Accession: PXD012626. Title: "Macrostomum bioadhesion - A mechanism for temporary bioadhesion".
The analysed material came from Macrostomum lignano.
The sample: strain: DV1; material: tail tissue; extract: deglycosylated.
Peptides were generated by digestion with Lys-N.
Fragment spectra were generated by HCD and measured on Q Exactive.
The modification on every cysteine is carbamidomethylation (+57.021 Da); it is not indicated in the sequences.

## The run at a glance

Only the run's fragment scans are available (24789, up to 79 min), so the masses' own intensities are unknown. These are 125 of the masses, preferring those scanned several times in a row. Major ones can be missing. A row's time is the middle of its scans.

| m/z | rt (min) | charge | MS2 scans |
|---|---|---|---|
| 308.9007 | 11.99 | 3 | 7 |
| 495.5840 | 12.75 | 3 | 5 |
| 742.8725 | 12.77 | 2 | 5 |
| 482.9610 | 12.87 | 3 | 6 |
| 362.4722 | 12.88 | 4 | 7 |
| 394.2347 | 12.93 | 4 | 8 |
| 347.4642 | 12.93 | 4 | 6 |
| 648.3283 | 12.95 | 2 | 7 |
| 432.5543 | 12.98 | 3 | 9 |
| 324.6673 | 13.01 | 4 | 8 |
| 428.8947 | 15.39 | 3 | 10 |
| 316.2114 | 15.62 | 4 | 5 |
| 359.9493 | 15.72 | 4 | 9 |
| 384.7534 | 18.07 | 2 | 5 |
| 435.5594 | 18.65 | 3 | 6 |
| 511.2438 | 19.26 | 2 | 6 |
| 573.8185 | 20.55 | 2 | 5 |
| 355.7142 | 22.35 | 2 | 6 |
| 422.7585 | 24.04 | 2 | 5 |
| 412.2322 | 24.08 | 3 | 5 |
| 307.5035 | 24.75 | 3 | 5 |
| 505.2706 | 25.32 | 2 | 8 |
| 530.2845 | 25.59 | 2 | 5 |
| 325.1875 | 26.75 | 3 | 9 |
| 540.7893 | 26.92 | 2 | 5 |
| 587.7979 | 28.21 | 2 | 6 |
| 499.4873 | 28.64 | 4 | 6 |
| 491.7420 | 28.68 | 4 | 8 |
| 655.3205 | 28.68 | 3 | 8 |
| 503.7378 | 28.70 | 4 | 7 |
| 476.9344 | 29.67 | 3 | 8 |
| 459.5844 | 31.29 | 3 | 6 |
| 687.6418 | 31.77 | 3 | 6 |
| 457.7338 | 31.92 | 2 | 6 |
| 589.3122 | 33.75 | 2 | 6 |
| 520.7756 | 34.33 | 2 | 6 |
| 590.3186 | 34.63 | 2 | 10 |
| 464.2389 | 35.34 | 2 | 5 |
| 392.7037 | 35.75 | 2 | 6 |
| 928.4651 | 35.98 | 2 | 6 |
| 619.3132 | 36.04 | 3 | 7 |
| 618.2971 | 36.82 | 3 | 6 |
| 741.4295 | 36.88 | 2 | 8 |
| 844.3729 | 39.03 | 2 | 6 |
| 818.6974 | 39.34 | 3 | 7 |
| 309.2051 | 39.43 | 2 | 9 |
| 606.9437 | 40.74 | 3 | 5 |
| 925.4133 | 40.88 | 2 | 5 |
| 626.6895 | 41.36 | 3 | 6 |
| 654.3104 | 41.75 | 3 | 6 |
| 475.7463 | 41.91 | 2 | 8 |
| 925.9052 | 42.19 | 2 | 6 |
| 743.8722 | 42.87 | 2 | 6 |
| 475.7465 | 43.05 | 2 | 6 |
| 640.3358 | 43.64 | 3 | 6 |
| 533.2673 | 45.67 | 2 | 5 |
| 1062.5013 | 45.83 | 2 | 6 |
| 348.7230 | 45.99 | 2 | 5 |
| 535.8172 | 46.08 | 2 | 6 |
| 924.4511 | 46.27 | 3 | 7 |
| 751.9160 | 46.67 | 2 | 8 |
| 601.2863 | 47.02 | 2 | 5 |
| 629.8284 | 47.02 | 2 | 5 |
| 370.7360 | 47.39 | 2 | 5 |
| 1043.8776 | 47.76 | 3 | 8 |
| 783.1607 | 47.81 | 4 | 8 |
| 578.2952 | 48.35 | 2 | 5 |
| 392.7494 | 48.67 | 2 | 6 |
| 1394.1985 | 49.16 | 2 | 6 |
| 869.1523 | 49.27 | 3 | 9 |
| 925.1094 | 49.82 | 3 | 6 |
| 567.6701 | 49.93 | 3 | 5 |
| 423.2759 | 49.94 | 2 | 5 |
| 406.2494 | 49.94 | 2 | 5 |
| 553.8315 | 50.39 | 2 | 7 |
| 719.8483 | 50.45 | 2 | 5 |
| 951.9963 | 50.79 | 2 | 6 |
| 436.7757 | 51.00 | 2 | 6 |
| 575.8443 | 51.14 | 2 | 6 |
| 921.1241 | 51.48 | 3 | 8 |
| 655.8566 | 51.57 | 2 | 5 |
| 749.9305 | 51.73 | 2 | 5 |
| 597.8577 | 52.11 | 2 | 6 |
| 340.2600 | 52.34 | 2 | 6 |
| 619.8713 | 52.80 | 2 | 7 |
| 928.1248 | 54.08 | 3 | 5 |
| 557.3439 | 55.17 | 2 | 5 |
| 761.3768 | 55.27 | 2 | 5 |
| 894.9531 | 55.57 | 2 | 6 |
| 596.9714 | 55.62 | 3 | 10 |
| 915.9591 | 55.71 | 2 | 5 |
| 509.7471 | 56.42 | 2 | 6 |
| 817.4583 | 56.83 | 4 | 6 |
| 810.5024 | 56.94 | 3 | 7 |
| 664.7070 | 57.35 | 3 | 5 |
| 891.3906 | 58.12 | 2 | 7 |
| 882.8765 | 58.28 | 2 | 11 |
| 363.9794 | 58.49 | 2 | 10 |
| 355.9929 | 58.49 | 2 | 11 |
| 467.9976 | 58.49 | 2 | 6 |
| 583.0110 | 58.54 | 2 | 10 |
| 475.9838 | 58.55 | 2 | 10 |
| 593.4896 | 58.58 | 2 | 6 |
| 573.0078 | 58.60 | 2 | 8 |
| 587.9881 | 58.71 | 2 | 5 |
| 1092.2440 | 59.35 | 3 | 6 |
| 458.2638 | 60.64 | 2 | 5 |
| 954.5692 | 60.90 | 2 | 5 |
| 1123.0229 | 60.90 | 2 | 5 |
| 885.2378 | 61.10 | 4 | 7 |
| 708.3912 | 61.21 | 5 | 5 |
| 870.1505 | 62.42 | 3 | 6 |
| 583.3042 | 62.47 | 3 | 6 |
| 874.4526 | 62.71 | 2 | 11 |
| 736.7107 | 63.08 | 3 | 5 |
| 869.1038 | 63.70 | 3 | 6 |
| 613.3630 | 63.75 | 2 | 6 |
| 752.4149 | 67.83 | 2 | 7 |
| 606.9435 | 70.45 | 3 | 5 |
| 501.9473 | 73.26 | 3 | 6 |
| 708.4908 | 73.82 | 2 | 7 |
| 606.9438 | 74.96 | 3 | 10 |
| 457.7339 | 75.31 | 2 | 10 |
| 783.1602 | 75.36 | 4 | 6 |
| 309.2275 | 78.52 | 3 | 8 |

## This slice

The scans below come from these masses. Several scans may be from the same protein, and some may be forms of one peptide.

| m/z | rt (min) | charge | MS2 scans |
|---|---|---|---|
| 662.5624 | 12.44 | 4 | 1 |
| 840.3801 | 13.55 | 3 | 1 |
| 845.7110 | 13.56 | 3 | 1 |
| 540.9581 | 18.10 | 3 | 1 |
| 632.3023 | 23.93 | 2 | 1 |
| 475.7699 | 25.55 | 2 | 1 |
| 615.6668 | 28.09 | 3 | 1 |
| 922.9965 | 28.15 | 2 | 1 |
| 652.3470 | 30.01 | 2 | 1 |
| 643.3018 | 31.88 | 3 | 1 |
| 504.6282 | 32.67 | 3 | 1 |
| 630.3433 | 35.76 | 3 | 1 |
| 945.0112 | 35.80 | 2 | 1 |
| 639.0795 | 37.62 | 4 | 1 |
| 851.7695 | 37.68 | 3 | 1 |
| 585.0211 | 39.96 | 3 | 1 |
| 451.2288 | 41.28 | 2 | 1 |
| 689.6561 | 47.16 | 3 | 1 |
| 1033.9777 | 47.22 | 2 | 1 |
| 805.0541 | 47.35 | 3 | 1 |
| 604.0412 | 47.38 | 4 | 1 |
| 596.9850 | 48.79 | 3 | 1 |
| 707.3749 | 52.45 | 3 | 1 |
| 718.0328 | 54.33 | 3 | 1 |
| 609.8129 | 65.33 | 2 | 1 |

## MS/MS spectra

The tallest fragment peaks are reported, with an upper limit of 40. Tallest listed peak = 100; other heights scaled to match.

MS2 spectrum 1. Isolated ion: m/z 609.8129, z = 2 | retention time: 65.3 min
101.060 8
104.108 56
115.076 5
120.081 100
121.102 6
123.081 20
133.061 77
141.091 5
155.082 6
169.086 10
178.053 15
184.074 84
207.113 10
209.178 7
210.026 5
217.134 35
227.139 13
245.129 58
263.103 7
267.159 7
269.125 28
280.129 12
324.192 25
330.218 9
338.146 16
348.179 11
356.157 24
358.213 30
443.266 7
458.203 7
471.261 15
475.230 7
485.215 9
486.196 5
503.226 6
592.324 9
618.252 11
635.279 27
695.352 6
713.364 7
ID: [Acetyl]-ALPFLPGNSFN
Confidence: 0.99
From: EF-hand domain-containing family member C2 (BOX15_Mlig019958g2, A0A267FRT0)
Peak labels: 133.061 (y1), 280.129 (y2), 635.279 (y6), 227.139 (b2), 324.192 (b3), 471.261 (b4), 263.103 (y2-NH3), 618.252 (y6-NH3), 443.266 (a4), 269.125 (PGN internal), 356.157 (PGNS internal), 358.213 (LPF internal), 503.226 (PGNSF internal), 120.081 (immonium F)

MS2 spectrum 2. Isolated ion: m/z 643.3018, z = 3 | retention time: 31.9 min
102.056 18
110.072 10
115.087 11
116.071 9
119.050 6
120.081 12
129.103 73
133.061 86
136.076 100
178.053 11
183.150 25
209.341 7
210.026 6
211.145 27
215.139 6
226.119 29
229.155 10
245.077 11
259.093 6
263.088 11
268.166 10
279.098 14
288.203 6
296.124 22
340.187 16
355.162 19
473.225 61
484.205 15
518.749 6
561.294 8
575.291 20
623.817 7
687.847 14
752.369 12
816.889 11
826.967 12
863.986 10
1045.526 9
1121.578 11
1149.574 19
ID: KMEEFRSQLPQEEYN
Confidence: 0.99
From: Heat shock 70 kDa protein cognate 5 (BOX15_Mlig008834g1, A0A267EW96)
Peak labels: 133.061 (y1), 296.124 (y2), 518.749 (b8^2), 1149.574 (b9), 575.291 (b9^2), 623.817 (b10^2), 687.847 (b11^2), 752.369 (b12^2), 816.889 (b13^2), 279.098 (y2-NH3), 1121.578 (a9), 183.150 (LP-CO internal), 211.145 (LP internal), 226.119 (PQ internal), 259.093 (EE internal), 355.162 (PQE internal), 484.205 (PQEE internal), 102.056 (immonium E), 120.081 (immonium F), 136.076 (immonium Y)

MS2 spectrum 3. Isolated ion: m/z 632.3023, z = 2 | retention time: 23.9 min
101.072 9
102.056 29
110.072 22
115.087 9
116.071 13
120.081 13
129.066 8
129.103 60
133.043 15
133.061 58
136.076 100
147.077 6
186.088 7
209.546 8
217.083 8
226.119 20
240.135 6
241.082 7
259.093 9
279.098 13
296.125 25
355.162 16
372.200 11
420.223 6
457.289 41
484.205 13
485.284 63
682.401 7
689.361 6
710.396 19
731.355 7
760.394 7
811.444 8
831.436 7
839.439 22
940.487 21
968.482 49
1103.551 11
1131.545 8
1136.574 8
Relative to scan 2, this peptide measures about 664.29 Da lighter. Shared peaks include scan 2's y1 and y2. Moved by the same mass, divided by the ion's charge: scan 2's b9 to 485.284 (b4 here), b12^2 to 420.223 (b7^2 here).
ID: RSQLPQEEYN
Confidence: 0.99
From: Heat shock 70 kDa protein cognate 5 (BOX15_Mlig008834g1, A0A267EW96)
Peak labels: 133.061 (y1), 296.125 (y2), 372.200 (b3), 485.284 (b4), 710.396 (b6), 839.439 (b7), 420.223 (b7^2), 968.482 (b8), 1131.545 (b9), 279.098 (y2-NH3), 457.289 (a4), 682.401 (a6), 811.444 (a7), 940.487 (a8), 1103.551 (a9), 226.119 (PQ internal), 241.082 (EE-H2O internal), 259.093 (EE internal), 355.162 (PQE internal), 484.205 (PQEE internal), 101.072 (immonium Q), 102.056 (immonium E), 136.076 (immonium Y)

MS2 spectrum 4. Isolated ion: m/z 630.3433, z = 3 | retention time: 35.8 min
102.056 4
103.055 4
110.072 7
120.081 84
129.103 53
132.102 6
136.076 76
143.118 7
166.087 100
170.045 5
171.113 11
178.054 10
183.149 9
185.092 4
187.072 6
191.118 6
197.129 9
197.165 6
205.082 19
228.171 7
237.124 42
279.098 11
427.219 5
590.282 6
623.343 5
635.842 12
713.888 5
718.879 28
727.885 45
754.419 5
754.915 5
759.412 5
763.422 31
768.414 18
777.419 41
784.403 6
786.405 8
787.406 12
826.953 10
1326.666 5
ID: KVLENAEGARTTPSVVAF
Confidence: 0.90
From: Heat shock 70 kDa protein cognate 5 (BOX15_Mlig008834g1, A0A267EW96)
Peak labels: 166.087 (y1), 237.124 (y2), 228.171 (b2), 635.842 (b12^2), 727.885 (b14^2), 777.419 (b15^2), 826.953 (b16^2), 718.879 (b14-H2O^2), 768.414 (b15-H2O^2), 143.118 (VA-CO internal), 171.113 (VA internal), 185.092 (PS internal), 187.072 (EG internal), 102.056 (immonium E), 120.081 (immonium F)

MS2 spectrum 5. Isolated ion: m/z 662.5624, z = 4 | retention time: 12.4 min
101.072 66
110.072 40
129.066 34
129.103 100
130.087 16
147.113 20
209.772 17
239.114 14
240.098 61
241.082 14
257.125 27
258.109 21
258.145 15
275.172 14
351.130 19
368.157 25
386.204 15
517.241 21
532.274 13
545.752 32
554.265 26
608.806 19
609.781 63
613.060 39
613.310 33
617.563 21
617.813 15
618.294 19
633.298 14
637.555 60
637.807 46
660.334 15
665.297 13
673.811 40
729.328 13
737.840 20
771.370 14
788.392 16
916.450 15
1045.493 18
ID: KMASEREGGSGQQQQEQQQQEQK
Confidence: 0.99
From: Heat shock 70 kDa protein cognate 5 (BOX15_Mlig008834g1, A0A267EW96)
Peak labels: 147.113 (y1), 275.172 (y2), 532.274 (y4), 660.334 (y5), 788.392 (y6), 916.450 (y7), 1045.493 (y8), 517.241 (b10^2), 545.752 (b11^2), 609.781 (b12^2), 673.811 (b13^2), 737.840 (b14^2), 129.103 (y1-H2O), 130.087 (y1-NH3), 258.145 (y2-NH3), 386.204 (y3-H2O), 771.370 (y6-NH3), 665.297 (b13-NH3^2), 729.328 (b14-NH3^2), 101.072 (immonium Q)

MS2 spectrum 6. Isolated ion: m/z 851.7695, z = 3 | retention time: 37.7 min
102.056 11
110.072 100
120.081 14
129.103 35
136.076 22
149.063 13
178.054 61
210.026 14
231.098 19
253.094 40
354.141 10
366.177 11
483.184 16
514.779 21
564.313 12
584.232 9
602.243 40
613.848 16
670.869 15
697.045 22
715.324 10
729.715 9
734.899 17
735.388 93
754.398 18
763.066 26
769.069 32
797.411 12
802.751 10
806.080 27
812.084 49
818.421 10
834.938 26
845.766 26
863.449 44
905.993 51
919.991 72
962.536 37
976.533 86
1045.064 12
ID: KERRETVEVVNQAEGIIHDTET
Confidence: 0.90
From: Heat shock 70 kDa protein cognate 5 (BOX15_Mlig008834g1, A0A267EW96)
Peak labels: 602.243 (y5), 715.324 (y6), 514.779 (b8^2), 564.313 (b9^2), 613.848 (b10^2), 670.869 (b11^2), 734.899 (b12^2), 834.938 (b14^2), 863.449 (b15^2), 919.991 (b16^2), 976.533 (b17^2), 1045.064 (b18^2), 102.056 (y1-H2O), 231.098 (y2-H2O), 584.232 (y5-H2O), 845.766 (parent-H2O^3), 253.094 (HD internal), 354.141 (HDT internal), 366.177 (IHD internal), 483.184 (HDTE internal), 110.072 (immonium H)

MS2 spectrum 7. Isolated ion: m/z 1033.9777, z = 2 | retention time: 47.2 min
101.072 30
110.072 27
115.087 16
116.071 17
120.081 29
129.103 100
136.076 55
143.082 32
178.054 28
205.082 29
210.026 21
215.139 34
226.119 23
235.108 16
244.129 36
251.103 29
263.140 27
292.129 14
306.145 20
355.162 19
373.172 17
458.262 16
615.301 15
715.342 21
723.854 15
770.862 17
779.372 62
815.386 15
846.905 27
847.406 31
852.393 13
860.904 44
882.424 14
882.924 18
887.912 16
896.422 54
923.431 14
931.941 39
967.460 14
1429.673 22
ID: KDEIENMVRNAEQYAAAD
Confidence: 0.99
From: Heat shock 70 kDa protein cognate 5 (BOX15_Mlig008834g1, A0A267EW96)
Peak labels: 205.082 (y2), 244.129 (b2), 373.172 (b3), 615.301 (b5), 1429.673 (b12), 715.342 (b12^2), 779.372 (b13^2), 860.904 (b14^2), 896.422 (b15^2), 931.941 (b16^2), 967.460 (b17^2), 226.119 (b2-H2O), 355.162 (b3-H2O), 770.862 (b13-NH3^2), 852.393 (b14-NH3^2), 887.912 (b15-NH3^2), 923.431 (b16-NH3^2), 115.087 (AA-CO internal), 143.082 (AA internal), 235.108 (YA internal), 292.129 (QY internal), 306.145 (YAA internal), 101.072 (immonium Q), 136.076 (immonium Y)

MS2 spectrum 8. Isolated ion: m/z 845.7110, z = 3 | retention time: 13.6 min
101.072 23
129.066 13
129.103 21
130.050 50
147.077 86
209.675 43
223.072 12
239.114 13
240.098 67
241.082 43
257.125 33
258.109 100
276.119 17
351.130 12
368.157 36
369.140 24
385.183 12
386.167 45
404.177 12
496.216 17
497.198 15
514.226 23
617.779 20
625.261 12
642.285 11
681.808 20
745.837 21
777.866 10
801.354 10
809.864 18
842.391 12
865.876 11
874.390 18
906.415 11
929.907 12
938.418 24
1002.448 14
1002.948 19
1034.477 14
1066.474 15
ID: KM[Oxidation]ASEREGGSGQQQQEQQQQEQ
Confidence: 0.90
From: Heat shock 70 kDa protein cognate 5 (BOX15_Mlig008834g1, A0A267EW96)
Peak labels: 147.077 (y1), 276.119 (y2), 404.177 (y3), 617.779 (b12^2), 681.808 (b13^2), 745.837 (b14^2), 809.864 (b15^2), 874.390 (b16^2), 938.418 (b17^2), 1002.448 (b18^2), 1066.474 (b19^2), 129.066 (y1-H2O), 130.050 (y1-NH3), 258.109 (y2-H2O), 386.167 (y3-H2O), 514.226 (y4-H2O), 642.285 (y5-H2O), 801.354 (b15-NH3^2), 865.876 (b16-NH3^2), 929.907 (b17-NH3^2), 257.125 (QQ internal), 385.183 (QQQ internal), 101.072 (immonium Q), 1002.948 (b18^2 M+1)

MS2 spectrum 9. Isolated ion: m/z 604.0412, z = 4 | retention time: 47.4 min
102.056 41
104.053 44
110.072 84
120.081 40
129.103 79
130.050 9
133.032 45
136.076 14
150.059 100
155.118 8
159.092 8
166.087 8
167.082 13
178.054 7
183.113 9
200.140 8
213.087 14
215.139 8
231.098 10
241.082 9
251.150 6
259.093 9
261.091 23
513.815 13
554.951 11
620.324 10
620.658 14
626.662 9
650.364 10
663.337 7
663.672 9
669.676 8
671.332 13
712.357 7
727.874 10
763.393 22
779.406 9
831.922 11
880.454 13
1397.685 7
ID: KAVEAWRNGEEALAHLTEEEM
Confidence: 0.90
From: EF-hand domain-containing protein (BOX15_Mlig019152g1, A0A267GYJ0)
Peak labels: 150.059 (y1), 200.140 (b2), 671.332 (b12^2), 727.874 (b13^2), 763.393 (b14^2), 831.922 (b15^2), 554.951 (b15^3), 712.357 (b19^3), 261.091 (y2-H2O), 183.113 (b2-NH3), 213.087 (TE-H2O internal), 215.139 (LT internal), 231.098 (TE internal), 241.082 (EE-H2O internal), 251.150 (HL internal), 259.093 (EE internal), 102.056 (immonium E), 104.053 (immonium M), 110.072 (immonium H), 159.092 (immonium W)

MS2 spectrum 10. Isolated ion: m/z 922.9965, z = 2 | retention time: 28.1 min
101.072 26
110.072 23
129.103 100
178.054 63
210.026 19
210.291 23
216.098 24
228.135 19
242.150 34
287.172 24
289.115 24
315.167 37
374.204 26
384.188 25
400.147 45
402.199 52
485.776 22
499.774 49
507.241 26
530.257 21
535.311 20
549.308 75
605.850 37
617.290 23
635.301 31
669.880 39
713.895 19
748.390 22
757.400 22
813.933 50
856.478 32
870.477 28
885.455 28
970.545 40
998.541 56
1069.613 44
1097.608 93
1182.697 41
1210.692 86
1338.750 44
ID: KGTGREQQIVIQSSGGLS
Confidence: 0.99
From: Heat shock 70 kDa protein cognate 5 (BOX15_Mlig008834g1, A0A267EW96)
Peak labels: 507.241 (y6), 635.301 (y7), 748.390 (y8), 287.172 (b3), 757.400 (b7), 885.455 (b8), 998.541 (b9), 499.774 (b9^2), 1097.608 (b10), 549.308 (b10^2), 1210.692 (b11), 605.850 (b11^2), 1338.750 (b12), 669.880 (b12^2), 813.933 (b16^2), 870.477 (b17^2), 315.167 (y4-H2O), 402.199 (y5-H2O), 617.290 (y7-H2O), 970.545 (a9), 1069.613 (a10), 1182.697 (a11), 216.098 (QS internal), 228.135 (GGL internal), 242.150 (QI internal), 289.115 (SSGG internal), 101.072 (immonium Q)

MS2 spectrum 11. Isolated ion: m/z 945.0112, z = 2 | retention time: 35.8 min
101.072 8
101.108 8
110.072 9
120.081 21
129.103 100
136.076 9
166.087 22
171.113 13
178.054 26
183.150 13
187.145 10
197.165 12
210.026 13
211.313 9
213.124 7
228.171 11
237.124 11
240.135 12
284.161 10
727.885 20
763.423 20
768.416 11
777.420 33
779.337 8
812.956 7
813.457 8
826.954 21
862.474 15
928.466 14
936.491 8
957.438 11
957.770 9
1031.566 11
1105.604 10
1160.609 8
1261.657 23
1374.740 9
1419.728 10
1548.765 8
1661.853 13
Same neutral mass as scan 4, at another charge and at about the same time. The peaks in common include that scan's b2, b14^2, b15^2, b16^2, y1 and y2.
ID: KVLENAEGARTTPSVVAF
Confidence: 0.90
From: Heat shock 70 kDa protein cognate 5 (BOX15_Mlig008834g1, A0A267EW96)
Peak labels: 166.087 (y1), 237.124 (y2), 1105.604 (y11), 1419.728 (y14), 1548.765 (y15), 1661.853 (y16), 228.171 (b2), 727.885 (b14^2), 777.420 (b15^2), 826.954 (b16^2), 862.474 (b17^2), 768.416 (b15-H2O^2), 101.108 (a1), 936.491 (parent-NH3^2), 284.161 (PSV internal), 120.081 (immonium F)

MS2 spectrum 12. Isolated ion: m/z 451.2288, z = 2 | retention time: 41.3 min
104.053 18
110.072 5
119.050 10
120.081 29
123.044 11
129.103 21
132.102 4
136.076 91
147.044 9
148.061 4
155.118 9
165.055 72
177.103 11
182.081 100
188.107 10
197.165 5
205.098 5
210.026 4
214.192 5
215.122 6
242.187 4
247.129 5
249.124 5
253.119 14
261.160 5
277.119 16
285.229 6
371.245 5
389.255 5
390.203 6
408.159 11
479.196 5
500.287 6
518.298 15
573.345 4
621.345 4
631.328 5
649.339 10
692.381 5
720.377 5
ID: KLFEMAY
Confidence: 0.99
From: Heat shock 70 kDa protein cognate 5 (BOX15_Mlig008834g1, A0A267EW96)
Peak labels: 182.081 (y1), 253.119 (y2), 242.187 (b2), 389.255 (b3), 518.298 (b4), 649.339 (b5), 720.377 (b6), 371.245 (b3-H2O), 500.287 (b4-H2O), 631.328 (b5-H2O), 214.192 (a2), 621.345 (a5), 692.381 (a6), 249.124 (FE-CO internal), 261.160 (LF internal), 277.119 (FE internal), 390.203 (LFE internal), 408.159 (FEM internal), 479.196 (FEMA internal), 104.053 (immonium M), 120.081 (immonium F), 136.076 (immonium Y)

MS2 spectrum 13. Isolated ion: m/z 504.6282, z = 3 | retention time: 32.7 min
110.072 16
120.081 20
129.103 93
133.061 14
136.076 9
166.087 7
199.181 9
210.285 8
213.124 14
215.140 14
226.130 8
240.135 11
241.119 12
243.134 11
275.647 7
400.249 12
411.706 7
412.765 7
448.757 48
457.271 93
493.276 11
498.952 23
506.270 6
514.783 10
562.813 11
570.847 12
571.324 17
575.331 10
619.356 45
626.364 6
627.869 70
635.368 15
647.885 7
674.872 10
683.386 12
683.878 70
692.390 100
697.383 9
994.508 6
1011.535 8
ID: KELIDGLRNRLAN
Confidence: 0.99
From: Heat shock 70 kDa protein cognate 5 (BOX15_Mlig008834g1, A0A267EW96)
Peak labels: 133.061 (y1), 457.271 (y8^2), 514.783 (y9^2), 571.324 (y10^2), 627.869 (y11^2), 692.390 (y12^2), 448.757 (y8-NH3^2), 1011.535 (y9-NH3), 506.270 (y9-NH3^2), 562.813 (y10-NH3^2), 619.356 (y11-NH3^2), 683.386 (y12-H2O^2), 683.878 (y12-NH3^2), 240.135 (b2-H2O), 241.119 (b2-NH3), 498.952 (parent-NH3^3), 215.140 (EL-CO internal), 243.134 (EL internal)

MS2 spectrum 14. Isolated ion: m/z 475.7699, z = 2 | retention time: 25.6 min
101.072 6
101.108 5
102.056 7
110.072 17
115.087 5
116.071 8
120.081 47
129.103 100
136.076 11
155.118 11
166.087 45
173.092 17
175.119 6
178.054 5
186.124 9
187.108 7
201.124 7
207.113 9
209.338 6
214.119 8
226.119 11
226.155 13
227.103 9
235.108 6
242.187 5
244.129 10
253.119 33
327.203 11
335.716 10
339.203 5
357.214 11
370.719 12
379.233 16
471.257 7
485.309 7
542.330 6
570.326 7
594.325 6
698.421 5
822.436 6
ID: KDIKNVSF
Confidence: 0.99
From: Heat shock 70 kDa protein cognate 5 (BOX15_Mlig008834g1, A0A267EW96)
Peak labels: 166.087 (y1), 253.119 (y2), 594.325 (y5), 822.436 (y7), 244.129 (b2), 357.214 (b3), 485.309 (b4), 698.421 (b6), 235.108 (y2-H2O), 226.119 (b2-H2O), 227.103 (b2-NH3), 339.203 (b3-H2O), 101.108 (a1), 471.257 (DIKN internal), 120.081 (immonium F)

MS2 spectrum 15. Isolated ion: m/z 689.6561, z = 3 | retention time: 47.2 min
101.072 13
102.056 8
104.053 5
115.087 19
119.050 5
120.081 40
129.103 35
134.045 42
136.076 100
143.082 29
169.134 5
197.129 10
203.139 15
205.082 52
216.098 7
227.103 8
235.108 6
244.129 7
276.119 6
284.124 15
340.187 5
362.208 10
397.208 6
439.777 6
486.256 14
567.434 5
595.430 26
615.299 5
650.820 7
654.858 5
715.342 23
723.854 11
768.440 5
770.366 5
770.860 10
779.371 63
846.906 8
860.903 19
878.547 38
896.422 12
The same neutral mass as scan 7, in a different charge state and at about the same time. The peaks in common include scan 7's b2, b5, b12^2, b13^2, b14^2, b15^2 and y2.
ID: KDEIENMVRNAEQYAAAD
Confidence: 0.99
From: Heat shock 70 kDa protein cognate 5 (BOX15_Mlig008834g1, A0A267EW96)
Peak labels: 134.045 (y1), 205.082 (y2), 276.119 (y3), 244.129 (b2), 486.256 (b4), 615.299 (b5), 650.820 (b11^2), 715.342 (b12^2), 779.371 (b13^2), 860.903 (b14^2), 896.422 (b15^2), 227.103 (b2-NH3), 770.366 (b13-H2O^2), 770.860 (b13-NH3^2), 115.087 (AA-CO internal), 143.082 (AA internal), 235.108 (YA internal), 101.072 (immonium Q), 102.056 (immonium E), 104.053 (immonium M), 136.076 (immonium Y)

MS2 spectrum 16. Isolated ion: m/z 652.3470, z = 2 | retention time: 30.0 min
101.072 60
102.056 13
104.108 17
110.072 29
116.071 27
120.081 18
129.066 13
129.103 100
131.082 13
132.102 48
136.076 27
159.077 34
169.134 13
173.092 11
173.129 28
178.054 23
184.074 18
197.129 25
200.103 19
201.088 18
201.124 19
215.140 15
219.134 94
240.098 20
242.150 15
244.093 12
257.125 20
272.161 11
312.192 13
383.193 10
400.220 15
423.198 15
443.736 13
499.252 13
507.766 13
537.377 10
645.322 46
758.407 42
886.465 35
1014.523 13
ID: KTATNELQQASL
Confidence: 0.99
From: Heat shock 70 kDa protein cognate 5 (BOX15_Mlig008834g1, A0A267EW96)
Peak labels: 132.102 (y1), 219.134 (y2), 645.322 (b6), 758.407 (b7), 886.465 (b8), 443.736 (b8^2), 1014.523 (b9), 507.766 (b9^2), 201.124 (y2-H2O), 272.161 (y3-H2O), 400.220 (y4-H2O), 499.252 (b5-NH3), 101.072 (immonium Q), 102.056 (immonium E)

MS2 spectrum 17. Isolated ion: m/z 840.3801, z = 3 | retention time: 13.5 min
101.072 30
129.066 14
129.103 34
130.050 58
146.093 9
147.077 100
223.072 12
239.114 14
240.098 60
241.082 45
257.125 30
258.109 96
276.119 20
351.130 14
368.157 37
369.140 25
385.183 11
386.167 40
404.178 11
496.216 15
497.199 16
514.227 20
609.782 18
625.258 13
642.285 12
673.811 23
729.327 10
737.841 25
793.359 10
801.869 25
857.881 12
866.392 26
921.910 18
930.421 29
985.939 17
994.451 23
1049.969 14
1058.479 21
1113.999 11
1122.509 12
Compared with scan 8, this peptide measures about 15.99 Da lighter. The peaks in common include that scan's y1, y2 and y3. Moved by the same mass, divided by the ion's charge: that scan's b12^2 to 609.782, b13^2 to 673.811, b14^2 to 737.841, b15^2 to 801.869, b16^2 to 866.392.
ID: KMASEREGGSGQQQQEQQQQEQ
Confidence: 0.90
From: Heat shock 70 kDa protein cognate 5 (BOX15_Mlig008834g1, A0A267EW96)
Peak labels: 147.077 (y1), 276.119 (y2), 404.178 (y3), 609.782 (b12^2), 673.811 (b13^2), 737.841 (b14^2), 801.869 (b15^2), 866.392 (b16^2), 930.421 (b17^2), 994.451 (b18^2), 1058.479 (b19^2), 1122.509 (b20^2), 129.066 (y1-H2O), 130.050 (y1-NH3), 258.109 (y2-H2O), 386.167 (y3-H2O), 514.227 (y4-H2O), 642.285 (y5-H2O), 729.327 (b14-NH3^2), 793.359 (b15-NH3^2), 857.881 (b16-NH3^2), 921.910 (b17-NH3^2), 985.939 (b18-NH3^2), 1049.969 (b19-NH3^2), 1113.999 (b20-NH3^2), 257.125 (QQ internal), 385.183 (QQQ internal), 101.072 (immonium Q)

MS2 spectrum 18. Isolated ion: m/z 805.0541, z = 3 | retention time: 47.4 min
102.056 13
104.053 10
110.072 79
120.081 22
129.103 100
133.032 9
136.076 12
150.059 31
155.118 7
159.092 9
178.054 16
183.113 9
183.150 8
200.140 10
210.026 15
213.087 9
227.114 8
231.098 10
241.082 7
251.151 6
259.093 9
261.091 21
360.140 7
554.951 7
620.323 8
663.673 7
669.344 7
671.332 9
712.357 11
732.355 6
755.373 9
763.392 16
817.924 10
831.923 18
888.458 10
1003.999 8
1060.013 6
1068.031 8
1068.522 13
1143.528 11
Same neutral mass as scan 9, at another charge and at about the same time. The peaks in common include that scan's b2, b12^2, b14^2, b15^2 and y1.
ID: KAVEAWRNGEEALAHLTEEEM
Confidence: 0.90
From: EF-hand domain-containing protein (BOX15_Mlig019152g1, A0A267GYJ0)
Peak labels: 150.059 (y1), 1143.528 (y10), 200.140 (b2), 671.332 (b12^2), 763.392 (b14^2), 831.923 (b15^2), 888.458 (b16^2), 1068.031 (b19^2), 261.091 (y2-H2O), 183.113 (b2-NH3), 213.087 (TE-H2O internal), 231.098 (TE internal), 241.082 (EE-H2O internal), 251.151 (HL internal), 259.093 (EE internal), 360.140 (TEE internal), 102.056 (immonium E), 104.053 (immonium M), 110.072 (immonium H), 159.092 (immonium W)

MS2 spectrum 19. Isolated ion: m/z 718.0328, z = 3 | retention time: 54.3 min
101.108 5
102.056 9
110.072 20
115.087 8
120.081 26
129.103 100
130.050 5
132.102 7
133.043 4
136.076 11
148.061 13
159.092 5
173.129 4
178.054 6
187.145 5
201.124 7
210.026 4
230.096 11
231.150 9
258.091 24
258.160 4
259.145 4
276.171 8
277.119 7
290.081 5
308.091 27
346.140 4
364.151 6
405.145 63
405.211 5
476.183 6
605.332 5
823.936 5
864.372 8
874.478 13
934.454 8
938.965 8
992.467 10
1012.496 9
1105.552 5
ID: KFESLVDDLIKRTMAPCE
Confidence: 0.99
From: Heat shock 70 kDa protein cognate 5 (BOX15_Mlig008834g1, A0A267EW96)
Peak labels: 148.061 (y1), 308.091 (y2), 405.145 (y3), 476.183 (y4), 864.372 (y7), 992.467 (y8), 1105.552 (y9), 938.965 (y16^2), 1012.496 (y17^2), 276.171 (b2), 405.211 (b3), 605.332 (b5), 934.454 (b8), 874.478 (b15^2), 130.050 (y1-H2O), 290.081 (y2-H2O), 258.160 (b2-H2O), 259.145 (b2-NH3), 101.108 (a1), 173.129 (SL-CO internal), 201.124 (SL internal), 230.096 (PC-CO internal), 258.091 (PC internal), 277.119 (FE internal), 346.140 (FES-H2O internal), 364.151 (FES internal), 102.056 (immonium E), 120.081 (immonium F), 133.043 (immonium C(cam))

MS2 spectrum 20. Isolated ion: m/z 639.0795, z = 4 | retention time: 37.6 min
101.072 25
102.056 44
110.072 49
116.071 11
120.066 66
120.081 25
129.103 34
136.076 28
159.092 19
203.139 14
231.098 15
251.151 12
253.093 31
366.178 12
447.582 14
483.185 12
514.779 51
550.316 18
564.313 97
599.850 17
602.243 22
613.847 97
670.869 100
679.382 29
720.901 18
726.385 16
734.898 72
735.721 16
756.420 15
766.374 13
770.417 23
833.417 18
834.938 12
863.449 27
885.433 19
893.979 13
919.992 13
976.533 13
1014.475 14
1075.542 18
The same neutral mass as scan 6, at another charge and at about the same time. The peaks in common include scan 6's b10^2, b11^2, b12^2, b14^2, b15^2, b16^2, b17^2 and y5.
ID: KERRETVEVVNQAEGIIHDTET
Confidence: 0.99
From: Heat shock 70 kDa protein cognate 5 (BOX15_Mlig008834g1, A0A267EW96)
Peak labels: 120.066 (y1), 602.243 (y5), 885.433 (y8), 1014.475 (y9), 514.779 (b8^2), 564.313 (b9^2), 613.847 (b10^2), 670.869 (b11^2), 447.582 (b11^3), 734.898 (b12^2), 770.417 (b13^2), 834.938 (b14^2), 863.449 (b15^2), 919.992 (b16^2), 976.533 (b17^2), 102.056 (y1-H2O), 231.098 (y2-H2O), 726.385 (b12-NH3^2), 251.151 (IH internal), 253.093 (HD internal), 366.178 (IHD internal), 483.185 (HDTE internal), 101.072 (immonium Q), 110.072 (immonium H)

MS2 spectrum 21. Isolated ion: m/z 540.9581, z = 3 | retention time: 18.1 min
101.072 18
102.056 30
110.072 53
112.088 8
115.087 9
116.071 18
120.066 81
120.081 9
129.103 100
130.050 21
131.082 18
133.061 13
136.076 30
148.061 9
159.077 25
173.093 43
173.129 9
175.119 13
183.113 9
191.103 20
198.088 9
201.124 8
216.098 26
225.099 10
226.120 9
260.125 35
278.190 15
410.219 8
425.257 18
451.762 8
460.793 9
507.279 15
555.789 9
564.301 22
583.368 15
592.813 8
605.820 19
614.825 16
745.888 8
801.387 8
ID: KRQAVTNSQNTLSAT picked at isotope +2
Confidence: 0.99
From: Heat shock 70 kDa protein cognate 5 (BOX15_Mlig008834g1, A0A267EW96)
Peak labels: 120.066 (y1), 191.103 (y2), 745.888 (y14^2), 583.368 (b5), 507.279 (b9^2), 564.301 (b10^2), 614.825 (b11^2), 102.056 (y1-H2O), 173.093 (y2-H2O), 260.125 (y3-H2O), 555.789 (b10-NH3^2), 605.820 (b11-H2O^2), 101.072 (immonium Q), 112.088 (immonium R-NH3)

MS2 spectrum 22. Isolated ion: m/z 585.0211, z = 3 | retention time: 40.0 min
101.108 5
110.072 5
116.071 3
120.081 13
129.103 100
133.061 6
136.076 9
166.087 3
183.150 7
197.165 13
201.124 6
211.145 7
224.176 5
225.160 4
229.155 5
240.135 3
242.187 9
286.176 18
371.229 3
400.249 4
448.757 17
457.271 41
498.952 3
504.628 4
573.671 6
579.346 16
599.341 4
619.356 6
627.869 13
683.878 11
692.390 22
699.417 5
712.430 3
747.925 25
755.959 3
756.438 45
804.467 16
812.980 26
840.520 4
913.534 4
Relative to scan 13, the neutral mass is about 241.18 Da heavier. Recurring here: that scan's y1, y8^2, y11^2 and y12^2.
ID: KLKELIDGLRNRLAN
Confidence: 0.90
From: Heat shock 70 kDa protein cognate 5 (BOX15_Mlig008834g1, A0A267EW96)
Peak labels: 133.061 (y1), 913.534 (y8), 457.271 (y8^2), 627.869 (y11^2), 692.390 (y12^2), 756.438 (y13^2), 504.628 (y13^3), 812.980 (y14^2), 242.187 (b2), 840.520 (b7), 448.757 (y8-NH3^2), 619.356 (y11-NH3^2), 683.878 (y12-NH3^2), 747.925 (y13-NH3^2), 804.467 (y14-NH3^2), 224.176 (b2-H2O), 225.160 (b2-NH3), 101.108 (a1), 579.346 (parent-NH3^3), 371.229 (LKE internal)

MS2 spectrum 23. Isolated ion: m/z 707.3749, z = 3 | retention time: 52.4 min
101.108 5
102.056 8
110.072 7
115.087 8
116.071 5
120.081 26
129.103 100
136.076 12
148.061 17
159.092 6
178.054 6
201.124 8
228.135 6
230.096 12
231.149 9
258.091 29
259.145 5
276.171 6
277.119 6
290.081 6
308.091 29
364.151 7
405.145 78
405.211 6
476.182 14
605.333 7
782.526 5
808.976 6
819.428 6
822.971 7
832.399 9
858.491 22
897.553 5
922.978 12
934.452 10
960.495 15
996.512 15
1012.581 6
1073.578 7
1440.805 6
ID: KFESLVDDLIKRTVAPCE
Confidence: 0.99
From: a variant or close relative of Heat shock 70 kDa protein cognate 5 (BOX15_Mlig008834g1, A0A267EW96)
Peak labels: 148.061 (y1), 308.091 (y2), 405.145 (y3), 476.182 (y4), 832.399 (y7), 960.495 (y8), 1073.578 (y9), 922.978 (y16^2), 996.512 (y17^2), 276.171 (b2), 405.211 (b3), 605.333 (b5), 819.428 (b7), 934.452 (b8), 822.971 (b14^2), 858.491 (b15^2), 290.081 (y2-H2O), 259.145 (b2-NH3), 101.108 (a1), 201.124 (SL internal), 230.096 (PC-CO internal), 258.091 (PC internal), 277.119 (FE internal), 364.151 (FES internal), 102.056 (immonium E), 120.081 (immonium F)

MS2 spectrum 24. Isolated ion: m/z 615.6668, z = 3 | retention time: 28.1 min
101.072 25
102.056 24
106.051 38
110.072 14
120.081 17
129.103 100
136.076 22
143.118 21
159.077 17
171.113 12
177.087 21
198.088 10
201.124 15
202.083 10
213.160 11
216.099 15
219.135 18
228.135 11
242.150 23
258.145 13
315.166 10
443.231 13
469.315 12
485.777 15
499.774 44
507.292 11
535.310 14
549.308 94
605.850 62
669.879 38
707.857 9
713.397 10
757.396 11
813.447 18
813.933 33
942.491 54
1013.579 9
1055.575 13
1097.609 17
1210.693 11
Same neutral mass as scan 10, in a different charge state and at about the same time. The peaks in common include scan 10's b7, b9^2, b10, b10^2, b11, b11^2, b12^2 and b16^2.
ID: KGTGREQQIVIQSSGGLS
Confidence: 0.99
From: Heat shock 70 kDa protein cognate 5 (BOX15_Mlig008834g1, A0A267EW96)
Peak labels: 106.051 (y1), 219.135 (y2), 757.396 (b7), 443.231 (b8^2), 499.774 (b9^2), 1097.609 (b10), 549.308 (b10^2), 1210.693 (b11), 605.850 (b11^2), 669.879 (b12^2), 713.397 (b13^2), 813.933 (b16^2), 201.124 (y2-H2O), 258.145 (y3-H2O), 315.166 (y4-H2O), 143.118 (GL-CO internal), 159.077 (GT internal), 171.113 (GL internal), 198.088 (QS-H2O internal), 202.083 (SGG internal), 213.160 (IV internal), 216.099 (QS internal), 228.135 (GGL internal), 242.150 (QI internal), 101.072 (immonium Q), 102.056 (immonium E)

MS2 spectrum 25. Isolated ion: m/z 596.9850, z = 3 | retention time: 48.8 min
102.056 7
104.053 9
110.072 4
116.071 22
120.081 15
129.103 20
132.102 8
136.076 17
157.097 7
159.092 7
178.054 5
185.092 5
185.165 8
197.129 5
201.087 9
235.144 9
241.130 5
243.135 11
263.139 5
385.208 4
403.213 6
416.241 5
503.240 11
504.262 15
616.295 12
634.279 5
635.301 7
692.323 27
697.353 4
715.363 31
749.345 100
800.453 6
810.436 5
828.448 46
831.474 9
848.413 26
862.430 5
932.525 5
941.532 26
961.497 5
ID: KSDIGDVLLVGGMTRMP
Confidence: 0.99
From: Heat shock 70 kDa protein cognate 5 (BOX15_Mlig008834g1, A0A267EW96)
Peak labels: 116.071 (y1), 403.213 (y3), 504.262 (y4), 635.301 (y5), 692.323 (y6), 749.345 (y7), 848.413 (y8), 961.497 (y9), 616.295 (b6), 715.363 (b7), 828.448 (b8), 941.532 (b9), 697.353 (b7-H2O), 810.436 (b8-H2O), 800.453 (a8), 129.103 (VG-CO internal), 157.097 (VG internal), 385.208 (IGDV internal), 104.053 (immonium M)

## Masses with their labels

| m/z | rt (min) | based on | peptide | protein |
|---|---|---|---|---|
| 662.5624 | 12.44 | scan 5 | KMASEREGGSGQQQQEQQQQEQK | Heat shock 70 kDa protein cognate 5 (A0A267EW96) |
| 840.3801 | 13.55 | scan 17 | KMASEREGGSGQQQQEQQQQEQ | Heat shock 70 kDa protein cognate 5 (A0A267EW96) |
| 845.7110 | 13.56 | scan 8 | KM[Oxidation]ASEREGGSGQQQQEQQQQEQ | Heat shock 70 kDa protein cognate 5 (A0A267EW96) |
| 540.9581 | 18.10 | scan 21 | KRQAVTNSQNTLSAT picked at isotope +2 | Heat shock 70 kDa protein cognate 5 (A0A267EW96) |
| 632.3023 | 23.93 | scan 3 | RSQLPQEEYN | Heat shock 70 kDa protein cognate 5 (A0A267EW96) |
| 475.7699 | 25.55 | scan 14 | KDIKNVSF | Heat shock 70 kDa protein cognate 5 (A0A267EW96) |
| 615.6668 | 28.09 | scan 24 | KGTGREQQIVIQSSGGLS | Heat shock 70 kDa protein cognate 5 (A0A267EW96) |
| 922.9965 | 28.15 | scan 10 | KGTGREQQIVIQSSGGLS | Heat shock 70 kDa protein cognate 5 (A0A267EW96) |
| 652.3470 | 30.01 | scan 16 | KTATNELQQASL | Heat shock 70 kDa protein cognate 5 (A0A267EW96) |
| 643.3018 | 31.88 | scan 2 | KMEEFRSQLPQEEYN | Heat shock 70 kDa protein cognate 5 (A0A267EW96) |
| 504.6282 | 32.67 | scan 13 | KELIDGLRNRLAN | Heat shock 70 kDa protein cognate 5 (A0A267EW96) |
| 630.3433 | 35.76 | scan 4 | KVLENAEGARTTPSVVAF | Heat shock 70 kDa protein cognate 5 (A0A267EW96) |
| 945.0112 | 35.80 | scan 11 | KVLENAEGARTTPSVVAF | Heat shock 70 kDa protein cognate 5 (A0A267EW96) |
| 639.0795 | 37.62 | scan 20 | KERRETVEVVNQAEGIIHDTET | Heat shock 70 kDa protein cognate 5 (A0A267EW96) |
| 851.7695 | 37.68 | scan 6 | KERRETVEVVNQAEGIIHDTET | Heat shock 70 kDa protein cognate 5 (A0A267EW96) |
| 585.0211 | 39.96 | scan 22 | KLKELIDGLRNRLAN | Heat shock 70 kDa protein cognate 5 (A0A267EW96) |
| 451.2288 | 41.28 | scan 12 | KLFEMAY | Heat shock 70 kDa protein cognate 5 (A0A267EW96) |
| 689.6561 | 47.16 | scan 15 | KDEIENMVRNAEQYAAAD | Heat shock 70 kDa protein cognate 5 (A0A267EW96) |
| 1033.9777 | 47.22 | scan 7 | KDEIENMVRNAEQYAAAD | Heat shock 70 kDa protein cognate 5 (A0A267EW96) |
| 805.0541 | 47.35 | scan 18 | KAVEAWRNGEEALAHLTEEEM | EF-hand domain-containing protein (A0A267GYJ0) |
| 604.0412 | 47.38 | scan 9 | KAVEAWRNGEEALAHLTEEEM | EF-hand domain-containing protein (A0A267GYJ0) |
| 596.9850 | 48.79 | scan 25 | KSDIGDVLLVGGMTRMP | Heat shock 70 kDa protein cognate 5 (A0A267EW96) |
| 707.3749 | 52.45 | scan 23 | KFESLVDDLIKRTVAPCE | a variant or close relative of Heat shock 70 kDa protein cognate 5 (A0A267EW96) |
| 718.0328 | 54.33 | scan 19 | KFESLVDDLIKRTMAPCE | Heat shock 70 kDa protein cognate 5 (A0A267EW96) |
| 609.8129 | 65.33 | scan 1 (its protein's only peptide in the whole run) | [Acetyl]-ALPFLPGNSFN | EF-hand domain-containing family member C2 (A0A267FRT0) (rests on one peptide) |

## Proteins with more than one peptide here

- Scans 2, 3, 4, 5, 6, 7, 8, 10, 11, 12, 13, 14, 15, 16, 17, 19, 20, 21, 22, 23, 24 and 25: 17 peptides of Heat shock 70 kDa protein cognate 5 (BOX15_Mlig008834g1, A0A267EW96) or of its close relatives.